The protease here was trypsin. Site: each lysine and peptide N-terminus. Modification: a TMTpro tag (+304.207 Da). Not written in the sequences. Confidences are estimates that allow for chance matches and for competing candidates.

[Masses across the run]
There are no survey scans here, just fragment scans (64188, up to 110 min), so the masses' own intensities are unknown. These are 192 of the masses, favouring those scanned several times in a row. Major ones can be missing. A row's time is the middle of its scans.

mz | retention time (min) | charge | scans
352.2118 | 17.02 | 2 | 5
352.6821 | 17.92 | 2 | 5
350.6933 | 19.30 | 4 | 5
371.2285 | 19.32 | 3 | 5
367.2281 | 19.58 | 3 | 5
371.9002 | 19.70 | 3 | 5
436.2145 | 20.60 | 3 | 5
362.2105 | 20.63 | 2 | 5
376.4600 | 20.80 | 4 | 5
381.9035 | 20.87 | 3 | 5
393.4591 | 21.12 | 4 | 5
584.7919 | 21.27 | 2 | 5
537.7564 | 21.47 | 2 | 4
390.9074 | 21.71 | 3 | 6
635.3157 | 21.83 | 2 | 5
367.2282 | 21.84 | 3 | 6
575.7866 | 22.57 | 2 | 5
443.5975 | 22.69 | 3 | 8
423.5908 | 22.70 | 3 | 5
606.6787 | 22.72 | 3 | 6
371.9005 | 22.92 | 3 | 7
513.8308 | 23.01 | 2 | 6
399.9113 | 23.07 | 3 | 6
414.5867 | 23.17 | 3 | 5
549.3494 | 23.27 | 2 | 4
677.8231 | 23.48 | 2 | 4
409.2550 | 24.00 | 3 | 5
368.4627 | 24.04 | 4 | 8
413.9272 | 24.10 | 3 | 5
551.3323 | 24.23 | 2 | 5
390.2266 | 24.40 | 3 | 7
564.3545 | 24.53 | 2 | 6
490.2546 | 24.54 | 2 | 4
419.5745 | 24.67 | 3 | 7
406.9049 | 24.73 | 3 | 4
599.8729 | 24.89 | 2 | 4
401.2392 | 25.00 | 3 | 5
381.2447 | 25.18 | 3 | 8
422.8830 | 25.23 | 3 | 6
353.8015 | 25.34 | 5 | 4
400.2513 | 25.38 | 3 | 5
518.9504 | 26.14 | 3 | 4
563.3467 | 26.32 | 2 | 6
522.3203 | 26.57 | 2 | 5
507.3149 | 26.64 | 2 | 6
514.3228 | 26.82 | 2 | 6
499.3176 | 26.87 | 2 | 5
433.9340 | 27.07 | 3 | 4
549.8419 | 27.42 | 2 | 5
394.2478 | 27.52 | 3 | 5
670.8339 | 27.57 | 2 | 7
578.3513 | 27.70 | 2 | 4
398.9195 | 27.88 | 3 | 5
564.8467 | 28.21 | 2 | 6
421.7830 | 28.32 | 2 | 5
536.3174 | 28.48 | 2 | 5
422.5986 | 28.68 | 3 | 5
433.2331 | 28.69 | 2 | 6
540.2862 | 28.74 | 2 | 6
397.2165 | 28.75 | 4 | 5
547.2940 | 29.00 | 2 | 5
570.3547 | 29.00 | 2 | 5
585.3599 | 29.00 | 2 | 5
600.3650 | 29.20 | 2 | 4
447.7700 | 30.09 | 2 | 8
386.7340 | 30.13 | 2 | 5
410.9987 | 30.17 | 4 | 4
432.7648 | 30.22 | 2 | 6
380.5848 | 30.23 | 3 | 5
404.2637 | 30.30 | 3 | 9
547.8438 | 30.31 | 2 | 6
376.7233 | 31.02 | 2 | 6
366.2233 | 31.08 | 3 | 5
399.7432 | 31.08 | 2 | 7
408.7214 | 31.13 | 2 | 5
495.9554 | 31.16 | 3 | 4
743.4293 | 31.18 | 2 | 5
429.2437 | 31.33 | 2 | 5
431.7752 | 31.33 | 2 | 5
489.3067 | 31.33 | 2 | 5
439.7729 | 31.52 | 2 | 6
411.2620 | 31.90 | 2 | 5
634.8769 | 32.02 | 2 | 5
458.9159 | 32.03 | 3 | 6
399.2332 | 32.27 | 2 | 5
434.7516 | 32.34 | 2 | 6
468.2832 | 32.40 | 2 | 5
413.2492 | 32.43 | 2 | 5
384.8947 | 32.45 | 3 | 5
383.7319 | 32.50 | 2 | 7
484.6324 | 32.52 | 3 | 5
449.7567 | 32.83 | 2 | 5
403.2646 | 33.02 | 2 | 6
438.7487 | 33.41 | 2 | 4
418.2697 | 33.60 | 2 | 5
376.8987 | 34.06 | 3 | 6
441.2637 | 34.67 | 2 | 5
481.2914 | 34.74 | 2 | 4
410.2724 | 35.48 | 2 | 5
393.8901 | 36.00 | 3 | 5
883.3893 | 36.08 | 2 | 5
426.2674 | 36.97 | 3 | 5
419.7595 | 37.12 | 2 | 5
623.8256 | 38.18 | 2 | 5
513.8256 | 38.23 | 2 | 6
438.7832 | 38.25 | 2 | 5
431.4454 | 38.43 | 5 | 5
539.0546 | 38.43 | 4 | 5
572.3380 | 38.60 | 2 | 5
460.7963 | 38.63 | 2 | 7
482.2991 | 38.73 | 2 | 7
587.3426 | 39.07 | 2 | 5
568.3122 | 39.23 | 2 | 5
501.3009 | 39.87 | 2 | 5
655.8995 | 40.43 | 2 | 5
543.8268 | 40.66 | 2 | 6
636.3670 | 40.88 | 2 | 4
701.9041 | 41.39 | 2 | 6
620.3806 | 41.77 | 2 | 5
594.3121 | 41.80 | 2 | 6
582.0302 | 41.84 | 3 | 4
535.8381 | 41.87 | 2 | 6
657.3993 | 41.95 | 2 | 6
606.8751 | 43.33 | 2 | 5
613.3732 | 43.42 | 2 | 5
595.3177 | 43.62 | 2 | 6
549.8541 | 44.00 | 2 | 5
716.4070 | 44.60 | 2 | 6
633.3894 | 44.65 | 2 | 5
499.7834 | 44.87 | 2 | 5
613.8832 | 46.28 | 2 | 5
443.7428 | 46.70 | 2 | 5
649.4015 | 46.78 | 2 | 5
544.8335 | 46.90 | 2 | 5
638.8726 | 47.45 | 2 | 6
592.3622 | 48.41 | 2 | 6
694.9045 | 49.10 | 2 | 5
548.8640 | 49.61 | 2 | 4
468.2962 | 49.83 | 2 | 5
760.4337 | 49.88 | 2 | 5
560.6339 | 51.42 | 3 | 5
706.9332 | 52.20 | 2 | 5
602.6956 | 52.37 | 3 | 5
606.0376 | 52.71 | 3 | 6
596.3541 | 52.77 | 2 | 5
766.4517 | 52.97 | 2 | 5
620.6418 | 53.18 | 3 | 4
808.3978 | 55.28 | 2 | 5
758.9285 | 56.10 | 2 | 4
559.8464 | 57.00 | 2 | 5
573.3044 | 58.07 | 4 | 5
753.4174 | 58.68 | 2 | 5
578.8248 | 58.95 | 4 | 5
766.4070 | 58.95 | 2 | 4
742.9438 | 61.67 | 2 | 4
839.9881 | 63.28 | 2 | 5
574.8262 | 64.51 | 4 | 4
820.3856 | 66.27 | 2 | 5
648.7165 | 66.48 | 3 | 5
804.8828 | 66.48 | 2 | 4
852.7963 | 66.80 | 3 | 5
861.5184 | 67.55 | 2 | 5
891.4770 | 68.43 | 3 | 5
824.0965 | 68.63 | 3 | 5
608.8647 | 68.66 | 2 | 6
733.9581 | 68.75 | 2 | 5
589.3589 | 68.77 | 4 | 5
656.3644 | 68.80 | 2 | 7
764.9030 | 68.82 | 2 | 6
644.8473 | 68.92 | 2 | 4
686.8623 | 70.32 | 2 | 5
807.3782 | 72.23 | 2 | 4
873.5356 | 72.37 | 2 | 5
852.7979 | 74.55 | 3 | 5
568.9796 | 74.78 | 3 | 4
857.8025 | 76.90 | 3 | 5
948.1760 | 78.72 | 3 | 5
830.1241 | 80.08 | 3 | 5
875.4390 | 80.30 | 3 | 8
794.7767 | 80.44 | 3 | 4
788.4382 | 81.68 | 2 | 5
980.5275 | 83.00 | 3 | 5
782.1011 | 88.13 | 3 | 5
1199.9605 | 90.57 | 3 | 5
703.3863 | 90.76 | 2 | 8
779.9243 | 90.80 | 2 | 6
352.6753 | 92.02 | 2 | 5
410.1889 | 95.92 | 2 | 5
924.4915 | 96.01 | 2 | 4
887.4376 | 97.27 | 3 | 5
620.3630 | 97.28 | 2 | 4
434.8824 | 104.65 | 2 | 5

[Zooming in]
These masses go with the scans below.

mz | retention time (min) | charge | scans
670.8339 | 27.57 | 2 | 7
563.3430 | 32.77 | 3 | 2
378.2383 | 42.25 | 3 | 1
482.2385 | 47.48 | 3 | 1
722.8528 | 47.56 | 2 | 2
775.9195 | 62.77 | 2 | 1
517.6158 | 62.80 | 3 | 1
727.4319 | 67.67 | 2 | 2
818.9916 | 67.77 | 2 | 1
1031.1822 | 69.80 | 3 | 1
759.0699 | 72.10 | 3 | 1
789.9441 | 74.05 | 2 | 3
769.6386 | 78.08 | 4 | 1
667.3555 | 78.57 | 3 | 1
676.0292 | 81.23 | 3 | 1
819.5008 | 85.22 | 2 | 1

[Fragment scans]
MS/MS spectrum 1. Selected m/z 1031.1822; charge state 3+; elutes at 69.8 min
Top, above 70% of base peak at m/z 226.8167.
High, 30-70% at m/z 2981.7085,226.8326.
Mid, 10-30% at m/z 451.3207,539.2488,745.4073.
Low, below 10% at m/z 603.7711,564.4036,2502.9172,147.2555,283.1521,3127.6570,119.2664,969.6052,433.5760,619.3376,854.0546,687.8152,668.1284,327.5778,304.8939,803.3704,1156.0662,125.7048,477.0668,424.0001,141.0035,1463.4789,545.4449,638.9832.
Peak identities:
451.3207: y(1)
539.2488: b(7)(2+)
603.7711: b(8)(2+)
564.4036: y(2)
687.8152: b(10)(2+)
Candidate peptides: {"YGHNEGDEPAFTQPQM[Oxidation]YELIK": "strong, 90%"}

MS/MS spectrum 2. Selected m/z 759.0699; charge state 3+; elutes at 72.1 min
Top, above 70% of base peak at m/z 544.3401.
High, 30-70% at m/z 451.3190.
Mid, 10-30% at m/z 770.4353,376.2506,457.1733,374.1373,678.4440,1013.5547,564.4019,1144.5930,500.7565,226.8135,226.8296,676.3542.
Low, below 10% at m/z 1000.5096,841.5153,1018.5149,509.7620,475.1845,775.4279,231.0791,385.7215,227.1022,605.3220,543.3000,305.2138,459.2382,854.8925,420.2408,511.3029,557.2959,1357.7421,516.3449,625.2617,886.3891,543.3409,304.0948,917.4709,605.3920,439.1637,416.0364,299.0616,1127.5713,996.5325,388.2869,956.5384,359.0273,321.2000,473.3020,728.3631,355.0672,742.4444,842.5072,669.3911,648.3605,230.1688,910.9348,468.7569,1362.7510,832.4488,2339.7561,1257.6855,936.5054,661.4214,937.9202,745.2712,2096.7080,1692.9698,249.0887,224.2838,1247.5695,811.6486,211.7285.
Peak identities:
544.3401: b(3)
451.3190: y(1)
770.4353: b(5)
376.2506: b(1)
374.1373: internal-PEM[Oxidation]
678.4440: y(3)
1013.5547: y(6)
564.4019: y(2)
1144.5930: y(7)
1000.5096: b(7)-18
841.5153: y(4)
1018.5149: b(7)
475.1845: internal-PEM[Oxidation]T
231.0791: internal-M[Oxidation]T-18
227.1022: internal-PE
305.2138: cleaved tag
516.3449: a(3)
304.0948: internal-MGD
917.4709: b(6)
1127.5713: y(7)-17
996.5325: y(6)-17
956.5384: y(5)
473.3020: b(2)
742.4444: a(5)
1257.6855: y(8)
661.4214: y(3)-17
249.0887: internal-M[Oxidation]T
Candidate peptides: {"APAPEM[Oxidation]TIMGDYNLK": "very strong, 99%"}

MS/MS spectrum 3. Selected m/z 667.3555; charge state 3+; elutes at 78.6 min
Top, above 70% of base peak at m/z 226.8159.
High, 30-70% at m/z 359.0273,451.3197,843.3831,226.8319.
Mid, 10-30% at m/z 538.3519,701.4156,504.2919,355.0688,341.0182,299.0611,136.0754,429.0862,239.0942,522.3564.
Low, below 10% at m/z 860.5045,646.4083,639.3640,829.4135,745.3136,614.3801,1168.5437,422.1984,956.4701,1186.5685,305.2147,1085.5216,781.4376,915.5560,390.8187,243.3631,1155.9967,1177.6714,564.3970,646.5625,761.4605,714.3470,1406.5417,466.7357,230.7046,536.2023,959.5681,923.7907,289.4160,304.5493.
Peak identities:
451.3197: y(1)
843.3831: b(4)
538.3519: y(2)
701.4156: y(3)
136.0754: immonium Y
1168.5437: b(7)-18
956.4701: b(5)
1186.5685: b(7)
305.2147: cleaved tag
1085.5216: b(6)
915.5560: y(5)
714.3470: b(3)
Candidate peptides: {"M[Oxidation]FDEIETLYSK": "very strong, 99%"}
Apparently also in the isolation window: EVIVDVMQGASDK [z=3] - b(3) 646.4083, y(5) 781.4376, b(5) 860.5045, b(6) 959.5681

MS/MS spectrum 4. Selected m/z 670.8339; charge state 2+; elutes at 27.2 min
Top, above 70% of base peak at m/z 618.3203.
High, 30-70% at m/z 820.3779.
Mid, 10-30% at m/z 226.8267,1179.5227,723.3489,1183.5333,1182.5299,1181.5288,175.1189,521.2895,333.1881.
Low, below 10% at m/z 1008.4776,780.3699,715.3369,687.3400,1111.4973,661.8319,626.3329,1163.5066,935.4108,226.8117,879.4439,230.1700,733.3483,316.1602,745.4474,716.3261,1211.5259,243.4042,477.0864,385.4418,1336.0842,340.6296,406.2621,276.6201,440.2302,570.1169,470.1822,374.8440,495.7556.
Peak identities:
618.3203: y(6)
820.3779: y(8)
723.3489: b(4)
175.1189: y(1)
521.2895: b(2)
333.1881: y(3)
1008.4776: b(7)
780.3699: b(5)
715.3369: y(7)-18
661.8319: precursor-18(2+)
935.4108: y(9)
879.4439: b(6)
733.3483: y(7)
316.1602: y(3)-17
716.3261: y(7)-17
406.2621: b(1)
Candidate peptides: {"TDSN[Deamidated]GVESAR": "very strong, 99%"}

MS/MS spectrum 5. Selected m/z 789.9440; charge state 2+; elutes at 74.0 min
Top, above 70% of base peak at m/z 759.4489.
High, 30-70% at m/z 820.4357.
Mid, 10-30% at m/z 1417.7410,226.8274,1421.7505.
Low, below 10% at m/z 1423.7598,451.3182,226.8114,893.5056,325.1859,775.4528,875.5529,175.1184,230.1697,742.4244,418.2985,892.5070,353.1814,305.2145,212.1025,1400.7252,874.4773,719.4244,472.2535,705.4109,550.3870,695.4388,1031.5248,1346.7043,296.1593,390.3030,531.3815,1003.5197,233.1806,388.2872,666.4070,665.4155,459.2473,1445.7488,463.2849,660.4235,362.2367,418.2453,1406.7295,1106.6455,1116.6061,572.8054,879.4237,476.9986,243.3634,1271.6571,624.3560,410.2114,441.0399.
Peak identities:
759.4489: y(6)
820.4357: b(5)
325.1859: internal-PNL
175.1184: y(1)
742.4244: y(6)-17
305.2145: cleaved tag
212.1025: internal-PN
874.4773: y(7)
472.2535: internal-PNLF
705.4109: b(4)
1031.5248: b(7)
1003.5197: y(8)
463.2849: b(2)
362.2367: b(1)
418.2453: y(3)-17
1116.6061: y(9)
Candidate peptides: {"GTLEDPNLFIR": "very strong, 99%"}

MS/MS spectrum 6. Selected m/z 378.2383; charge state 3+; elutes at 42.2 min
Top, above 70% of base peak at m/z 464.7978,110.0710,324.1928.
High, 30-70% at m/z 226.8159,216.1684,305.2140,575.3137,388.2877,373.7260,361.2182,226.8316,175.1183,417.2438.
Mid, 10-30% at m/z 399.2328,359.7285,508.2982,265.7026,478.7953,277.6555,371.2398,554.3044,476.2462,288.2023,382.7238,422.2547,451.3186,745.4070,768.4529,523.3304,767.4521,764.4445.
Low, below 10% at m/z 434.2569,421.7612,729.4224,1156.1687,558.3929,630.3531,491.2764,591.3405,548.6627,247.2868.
Peak identities: -
Candidate peptides: no reliable match

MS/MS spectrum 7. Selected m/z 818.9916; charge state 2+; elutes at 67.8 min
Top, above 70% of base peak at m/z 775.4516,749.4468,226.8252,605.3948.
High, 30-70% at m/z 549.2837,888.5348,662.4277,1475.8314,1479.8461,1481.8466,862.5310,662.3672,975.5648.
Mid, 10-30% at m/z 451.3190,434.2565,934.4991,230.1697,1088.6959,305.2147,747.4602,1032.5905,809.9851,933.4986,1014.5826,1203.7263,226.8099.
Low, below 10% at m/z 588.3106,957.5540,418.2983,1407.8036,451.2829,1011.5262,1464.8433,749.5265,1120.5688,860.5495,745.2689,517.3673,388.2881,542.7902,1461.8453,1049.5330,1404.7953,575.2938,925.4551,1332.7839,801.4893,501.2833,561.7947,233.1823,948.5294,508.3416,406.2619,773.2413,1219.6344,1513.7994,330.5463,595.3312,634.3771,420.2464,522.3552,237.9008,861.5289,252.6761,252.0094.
Peak identities:
775.4516: b(4)
749.4468: y(5)
605.3948: y(3)
549.2837: b(2)
888.5348: b(5)
862.5310: y(6)
662.3672: b(3)
975.5648: b(6)
451.3190: y(1)
434.2565: b(1)
1088.6959: y(8)
305.2147: cleaved tag
747.4602: a(4)
1032.5905: b(7)
809.9851: precursor-18(2+)
1014.5826: b(7)-18
1203.7263: y(9)
957.5540: b(6)-18
508.3416: y(2)
406.2619: a(1)
634.3771: a(3)
Candidate peptides: {"EDLLISGPGK": "very strong, 99%"}

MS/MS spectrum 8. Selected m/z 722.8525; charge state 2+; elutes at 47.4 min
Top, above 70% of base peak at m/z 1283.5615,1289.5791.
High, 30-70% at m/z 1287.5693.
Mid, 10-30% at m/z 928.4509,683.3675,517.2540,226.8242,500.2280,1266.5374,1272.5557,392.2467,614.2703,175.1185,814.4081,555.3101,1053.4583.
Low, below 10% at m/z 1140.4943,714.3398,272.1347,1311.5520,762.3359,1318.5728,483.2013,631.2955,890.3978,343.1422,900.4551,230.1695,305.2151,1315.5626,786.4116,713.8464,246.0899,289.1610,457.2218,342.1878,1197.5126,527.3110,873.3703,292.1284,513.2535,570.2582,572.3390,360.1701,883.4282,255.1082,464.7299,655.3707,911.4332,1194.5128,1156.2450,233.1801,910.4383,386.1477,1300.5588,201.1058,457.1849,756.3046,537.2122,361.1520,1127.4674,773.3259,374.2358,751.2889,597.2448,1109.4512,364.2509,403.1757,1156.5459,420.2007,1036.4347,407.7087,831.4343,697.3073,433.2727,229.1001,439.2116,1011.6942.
Peak identities:
928.4509: b(5)
683.3675: b(3)
517.2540: y(4)
500.2280: y(4)-17
392.2467: b(1)
614.2703: y(5)-17
175.1185: y(1)
814.4081: b(4)
555.3101: b(2)
1053.4583: y(8)
714.3398: precursor-17(2+)
272.1347: y(2)-17
762.3359: y(6)
631.2955: y(5)
890.3978: y(7)
343.1422: internal-MNP
900.4551: a(5)
305.2151: cleaved tag
786.4116: a(4)
713.8464: precursor-18(2+)
289.1610: y(2)
527.3110: a(2)
873.3703: y(7)-17
655.3707: a(3)
911.4332: b(5)-17
910.4383: b(5)-18
457.1849: internal-NPMN
537.2122: internal-YQMN
364.2509: a(1)
403.1757: y(3)-17
1156.5459: b(7)
420.2007: y(3)
1036.4347: y(8)-17
Candidate peptides: {"SYQMNPMNR": "very strong, 99%"}

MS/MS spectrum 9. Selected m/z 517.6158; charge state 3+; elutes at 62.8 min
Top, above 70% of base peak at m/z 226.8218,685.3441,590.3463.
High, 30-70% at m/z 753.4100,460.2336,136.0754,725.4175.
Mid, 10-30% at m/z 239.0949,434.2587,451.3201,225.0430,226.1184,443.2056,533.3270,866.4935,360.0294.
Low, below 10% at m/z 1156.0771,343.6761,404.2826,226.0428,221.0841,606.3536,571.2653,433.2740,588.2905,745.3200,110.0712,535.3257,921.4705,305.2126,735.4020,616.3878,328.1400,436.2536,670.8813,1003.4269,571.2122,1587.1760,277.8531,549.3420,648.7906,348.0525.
Peak identities:
685.3441: y(6)
590.3463: b(3)
753.4100: b(4)
460.2336: y(4)
136.0754: immonium Y
725.4175: a(4)
434.2587: b(1)
226.1184: internal-PQ
443.2056: y(4)-17
533.3270: b(2)
866.4935: b(5)
571.2653: y(5)-17
588.2905: y(5)
305.2126: cleaved tag
735.4020: b(4)-18
436.2536: internal-LPQP
Candidate peptides: {"EVGYLPQPMGR": "very strong, 99%"}

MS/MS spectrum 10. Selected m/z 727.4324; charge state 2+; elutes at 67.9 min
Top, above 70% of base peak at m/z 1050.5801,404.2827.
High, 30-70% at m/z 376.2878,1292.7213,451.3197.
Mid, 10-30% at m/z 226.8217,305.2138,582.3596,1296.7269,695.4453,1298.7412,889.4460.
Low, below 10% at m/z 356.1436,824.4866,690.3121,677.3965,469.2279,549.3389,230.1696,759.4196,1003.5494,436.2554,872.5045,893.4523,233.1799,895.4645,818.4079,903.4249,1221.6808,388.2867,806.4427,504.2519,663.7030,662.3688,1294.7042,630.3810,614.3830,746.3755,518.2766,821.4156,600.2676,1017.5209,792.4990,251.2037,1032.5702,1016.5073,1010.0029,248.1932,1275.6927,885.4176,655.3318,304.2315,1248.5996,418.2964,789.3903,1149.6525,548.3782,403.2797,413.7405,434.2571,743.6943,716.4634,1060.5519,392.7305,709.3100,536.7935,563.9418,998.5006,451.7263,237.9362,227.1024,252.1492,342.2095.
Peak identities:
1050.5801: y(6)
404.2827: b(1)
376.2878: a(1)
451.3197: y(1)
305.2138: cleaved tag
582.3596: y(2)
695.4453: y(3)
356.1436: internal-PEE
824.4866: y(4)
469.2279: internal-PEEL
759.4196: b(4)
1003.5494: b(6)
872.5045: b(5)
630.3810: b(3)
600.2676: internal-PEELM
1032.5702: y(6)-18
227.1024: internal-PE
Candidate peptides: {"VPEELMK": "strong, 85%"}
Apparently also in the isolation window: MIQEQTMLNVADNSGAR [z=3] - y(5) 504.2519, b(2) 549.3389, b(3) 677.3965, y(7) 690.3121, y(8) 789.3903, b(4) 806.4427, y(9) 903.4249, y(10) 1016.5073, y(12) 1248.5996

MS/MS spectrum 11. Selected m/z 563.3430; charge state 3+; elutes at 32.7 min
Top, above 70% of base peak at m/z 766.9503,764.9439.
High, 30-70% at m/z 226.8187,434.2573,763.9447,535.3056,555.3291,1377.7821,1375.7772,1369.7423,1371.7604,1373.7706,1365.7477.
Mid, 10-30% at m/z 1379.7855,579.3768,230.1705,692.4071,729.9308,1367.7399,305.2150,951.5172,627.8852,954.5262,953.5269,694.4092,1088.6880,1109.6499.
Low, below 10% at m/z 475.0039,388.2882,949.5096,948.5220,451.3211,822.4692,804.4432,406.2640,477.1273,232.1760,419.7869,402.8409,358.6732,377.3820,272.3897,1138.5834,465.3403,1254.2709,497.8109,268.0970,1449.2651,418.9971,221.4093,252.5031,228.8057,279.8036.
Peak identities:
555.3291: b(5)(2+)
579.3768: y(2)
305.2150: cleaved tag
951.5172: y(6)
694.4092: y(3)
1109.6499: b(5)
451.3211: y(1)
497.8109: b(4)(2+)
Candidate peptides: {"KGEADQK": "weak, 55%"}

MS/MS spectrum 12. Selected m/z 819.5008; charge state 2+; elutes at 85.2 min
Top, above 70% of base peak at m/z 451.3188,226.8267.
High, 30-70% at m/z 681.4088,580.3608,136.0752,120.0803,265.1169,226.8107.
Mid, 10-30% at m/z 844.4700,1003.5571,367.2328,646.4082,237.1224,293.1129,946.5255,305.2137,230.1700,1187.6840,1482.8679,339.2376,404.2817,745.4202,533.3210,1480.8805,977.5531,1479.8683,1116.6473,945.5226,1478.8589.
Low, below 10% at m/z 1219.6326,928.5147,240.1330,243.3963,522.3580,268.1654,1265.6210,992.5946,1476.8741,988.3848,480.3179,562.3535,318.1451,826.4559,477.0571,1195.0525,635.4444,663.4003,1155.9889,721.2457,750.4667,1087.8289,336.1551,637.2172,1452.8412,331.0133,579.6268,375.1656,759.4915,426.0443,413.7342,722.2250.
Peak identities:
451.3188: y(1)
1003.5571: b(6)
646.4082: b(3)
305.2137: cleaved tag
1187.6840: b(8)
404.2817: b(1)
533.3210: b(2)
1116.6473: b(7)
522.3580: y(2)
992.5946: y(6)
635.4444: y(3)
750.4667: y(4)
759.4915: b(4)
Candidate peptides: {"VELIEDLAK": "very strong, 99%"}

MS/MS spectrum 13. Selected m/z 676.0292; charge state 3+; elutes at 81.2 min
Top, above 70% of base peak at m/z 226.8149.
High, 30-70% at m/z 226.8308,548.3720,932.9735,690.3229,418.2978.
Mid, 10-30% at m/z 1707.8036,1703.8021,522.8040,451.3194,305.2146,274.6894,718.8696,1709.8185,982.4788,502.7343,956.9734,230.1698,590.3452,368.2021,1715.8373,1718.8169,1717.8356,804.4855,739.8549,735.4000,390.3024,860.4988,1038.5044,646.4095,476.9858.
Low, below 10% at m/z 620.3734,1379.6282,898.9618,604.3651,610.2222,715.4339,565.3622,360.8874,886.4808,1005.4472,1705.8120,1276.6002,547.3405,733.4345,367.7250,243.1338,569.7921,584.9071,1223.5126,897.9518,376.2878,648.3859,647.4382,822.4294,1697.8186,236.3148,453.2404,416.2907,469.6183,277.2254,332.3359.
Peak identities:
548.3720: y(2)
418.2978: b(1)
522.8040: y(6)(2+)
451.3194: y(1)
305.2146: cleaved tag
274.6894: y(2)(2+)
718.8696: y(9)(2+)
982.4788: b(6)
590.3452: b(3)
390.3024: a(1)
1379.6282: b(9)
647.4382: y(3)
Candidate peptides: {"LGDNYDVFEVPK plus a sodium ion in place of a proton (+21.982 Da), site not determined": "strong, 90%"}

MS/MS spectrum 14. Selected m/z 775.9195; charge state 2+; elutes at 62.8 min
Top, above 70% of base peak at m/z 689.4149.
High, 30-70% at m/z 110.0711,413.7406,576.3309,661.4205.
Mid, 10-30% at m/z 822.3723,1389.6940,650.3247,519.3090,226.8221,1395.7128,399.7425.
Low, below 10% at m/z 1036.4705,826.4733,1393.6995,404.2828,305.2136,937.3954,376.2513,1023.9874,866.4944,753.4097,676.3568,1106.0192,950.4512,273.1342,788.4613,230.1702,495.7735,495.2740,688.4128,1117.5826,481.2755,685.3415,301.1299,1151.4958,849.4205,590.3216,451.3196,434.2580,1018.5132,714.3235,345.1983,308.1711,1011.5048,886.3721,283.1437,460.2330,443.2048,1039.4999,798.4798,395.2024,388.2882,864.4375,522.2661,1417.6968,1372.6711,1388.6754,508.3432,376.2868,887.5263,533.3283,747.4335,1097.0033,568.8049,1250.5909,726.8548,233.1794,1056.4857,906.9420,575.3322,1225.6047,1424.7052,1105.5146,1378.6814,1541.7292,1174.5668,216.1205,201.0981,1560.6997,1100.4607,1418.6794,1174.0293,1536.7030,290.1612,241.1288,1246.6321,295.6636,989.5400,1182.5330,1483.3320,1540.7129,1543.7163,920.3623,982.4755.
Same neutral mass as scan 9, in a different charge state and at about the same time. Recurring here: that scan's b(1), b(2), b(4), b(5), y(4) and y(6).
Peak identities:
305.2136: cleaved tag
866.4944: b(5)
753.4097: b(4)
1117.5826: y(10)
685.3415: y(6)
434.2580: b(1)
1018.5132: y(9)
460.2330: y(4)
443.2048: y(4)-17
533.3283: b(2)
Candidate peptides: {"EVGYLPQPMGR": "strong, 90%"}
Apparently also in the isolation window: VDGLHYFSDNKDVDGDQTYM[Oxidation]R [z=4] - b(2) 519.3090, b(3) 576.3309, b(4) 689.4149, y(5) 714.3235, b(5) 826.4733, y(7) 886.3721, b(6) 989.5400, y(9) 1100.4607

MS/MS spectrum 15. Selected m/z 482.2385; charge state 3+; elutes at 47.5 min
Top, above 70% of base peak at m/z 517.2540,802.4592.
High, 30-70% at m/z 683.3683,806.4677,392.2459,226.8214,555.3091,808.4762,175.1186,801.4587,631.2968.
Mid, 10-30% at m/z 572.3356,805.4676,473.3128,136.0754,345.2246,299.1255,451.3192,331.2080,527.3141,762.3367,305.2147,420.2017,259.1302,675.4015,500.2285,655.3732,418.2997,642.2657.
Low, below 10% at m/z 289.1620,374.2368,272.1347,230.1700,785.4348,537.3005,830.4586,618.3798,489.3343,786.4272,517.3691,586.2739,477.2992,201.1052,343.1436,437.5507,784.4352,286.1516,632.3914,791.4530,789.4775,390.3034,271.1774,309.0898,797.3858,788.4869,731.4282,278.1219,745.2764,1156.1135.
The same neutral mass as scan 8, at another charge and at about the same time. The peaks in common include scan 8's b(2), b(3), y(1), y(2), y(3), y(4), y(5) and y(6).
Peak identities:
517.2540: y(4)
683.3683: b(3)
392.2459: b(1)
555.3091: b(2)
175.1186: y(1)
631.2968: y(5)
136.0754: immonium Y
527.3141: a(2)
762.3367: y(6)
305.2147: cleaved tag
420.2017: y(3)
259.1302: y(4)(2+)
500.2285: y(4)-17
655.3732: a(3)
289.1620: y(2)
272.1347: y(2)-17
537.3005: b(2)-18
343.1436: internal-MNP
797.3858: b(4)-17
Candidate peptides: {"SYQMNPMNR": "very strong, 99%"}

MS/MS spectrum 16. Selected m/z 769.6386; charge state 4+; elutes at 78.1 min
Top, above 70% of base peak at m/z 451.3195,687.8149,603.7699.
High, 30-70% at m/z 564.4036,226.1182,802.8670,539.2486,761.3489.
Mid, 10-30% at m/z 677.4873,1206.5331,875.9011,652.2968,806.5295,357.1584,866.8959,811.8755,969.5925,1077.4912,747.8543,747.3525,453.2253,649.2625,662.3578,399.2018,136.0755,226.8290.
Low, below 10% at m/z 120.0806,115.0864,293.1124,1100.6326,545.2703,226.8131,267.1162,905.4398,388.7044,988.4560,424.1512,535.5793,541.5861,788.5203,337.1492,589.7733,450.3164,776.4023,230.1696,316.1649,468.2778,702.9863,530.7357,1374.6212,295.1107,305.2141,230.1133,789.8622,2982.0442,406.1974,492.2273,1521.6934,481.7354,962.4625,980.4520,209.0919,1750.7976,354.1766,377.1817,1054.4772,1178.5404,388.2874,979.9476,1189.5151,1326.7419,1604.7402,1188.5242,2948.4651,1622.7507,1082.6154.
Against scan 1, this peptide measures about 16.00 Da lighter. Recurring here: scan 1's b(7)(2+), b(8)(2+), b(10)(2+), y(1) and y(2).
Peak identities:
451.3195: y(1)
687.8149: b(10)(2+)
603.7699: b(8)(2+)
564.4036: y(2)
226.1182: internal-QP
802.8670: b(12)-18(2+)
539.2486: b(7)(2+)
761.3489: b(11)(2+)
677.4873: y(3)
1206.5331: b(8)
875.9011: b(13)(2+)
652.2968: b(9)(2+)
806.5295: y(4)
357.1584: internal-PQM
866.8959: b(13)-18(2+)
811.8755: b(12)(2+)
969.5925: y(5)
1077.4912: b(7)
453.2253: b(5)(2+)
649.2625: internal-PQMYE
662.3578: b(3)
136.0755: immonium Y
120.0806: immonium F
293.1124: internal-YE
1100.6326: y(6)
545.2703: internal-PAFTQ
267.1162: internal-MY-28
905.4398: b(5)
388.7044: b(4)(2+)
988.4560: b(15)(2+)
424.1512: internal-MYE
788.5203: y(4)-18
776.4023: b(4)
316.1649: internal-PAF
468.2778: b(1)
530.7357: b(7)-17(2+)
1374.6212: b(10)
295.1107: internal-MY
305.2141: cleaved tag
230.1133: internal-TQ
406.1974: internal-YEL
1521.6934: b(11)
481.7354: b(6)(2+)
962.4625: b(6)
980.4520: b(15)-17(2+)+i
1750.7976: b(13)
354.1766: internal-QPQ
377.1817: internal-FTQ
1178.5404: a(8)
979.9476: b(15)-17(2+)
1189.5151: b(8)-17
1604.7402: b(12)-18
1188.5242: b(8)-18
1622.7507: b(12)
1082.6154: y(6)-18
Candidate peptides: {"YGHNEGDEPAFTQPQMYELIK": "very strong, 99%"}

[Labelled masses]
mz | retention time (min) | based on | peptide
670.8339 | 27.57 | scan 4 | TDSN[Deamidated]GVESAR
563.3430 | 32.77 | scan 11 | KGEADQK (uncertain)
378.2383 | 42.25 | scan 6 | unknown
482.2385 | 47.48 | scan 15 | SYQMNPMNR
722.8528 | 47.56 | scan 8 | SYQMNPMNR
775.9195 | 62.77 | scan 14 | EVGYLPQPMGR
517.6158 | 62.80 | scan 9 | EVGYLPQPMGR
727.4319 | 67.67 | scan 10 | VPEELMK
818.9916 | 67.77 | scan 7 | EDLLISGPGK
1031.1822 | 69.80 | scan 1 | YGHNEGDEPAFTQPQM[Oxidation]YELIK
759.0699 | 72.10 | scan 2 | APAPEM[Oxidation]TIMGDYNLK
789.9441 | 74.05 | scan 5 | GTLEDPNLFIR
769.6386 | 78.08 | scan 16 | YGHNEGDEPAFTQPQMYELIK
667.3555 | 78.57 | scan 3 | M[Oxidation]FDEIETLYSK
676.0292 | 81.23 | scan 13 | LGDNYDVFEVPK and a sodium ion in place of a proton (+21.982 Da), position not fixed by the fragments
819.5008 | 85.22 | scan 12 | VELIEDLAK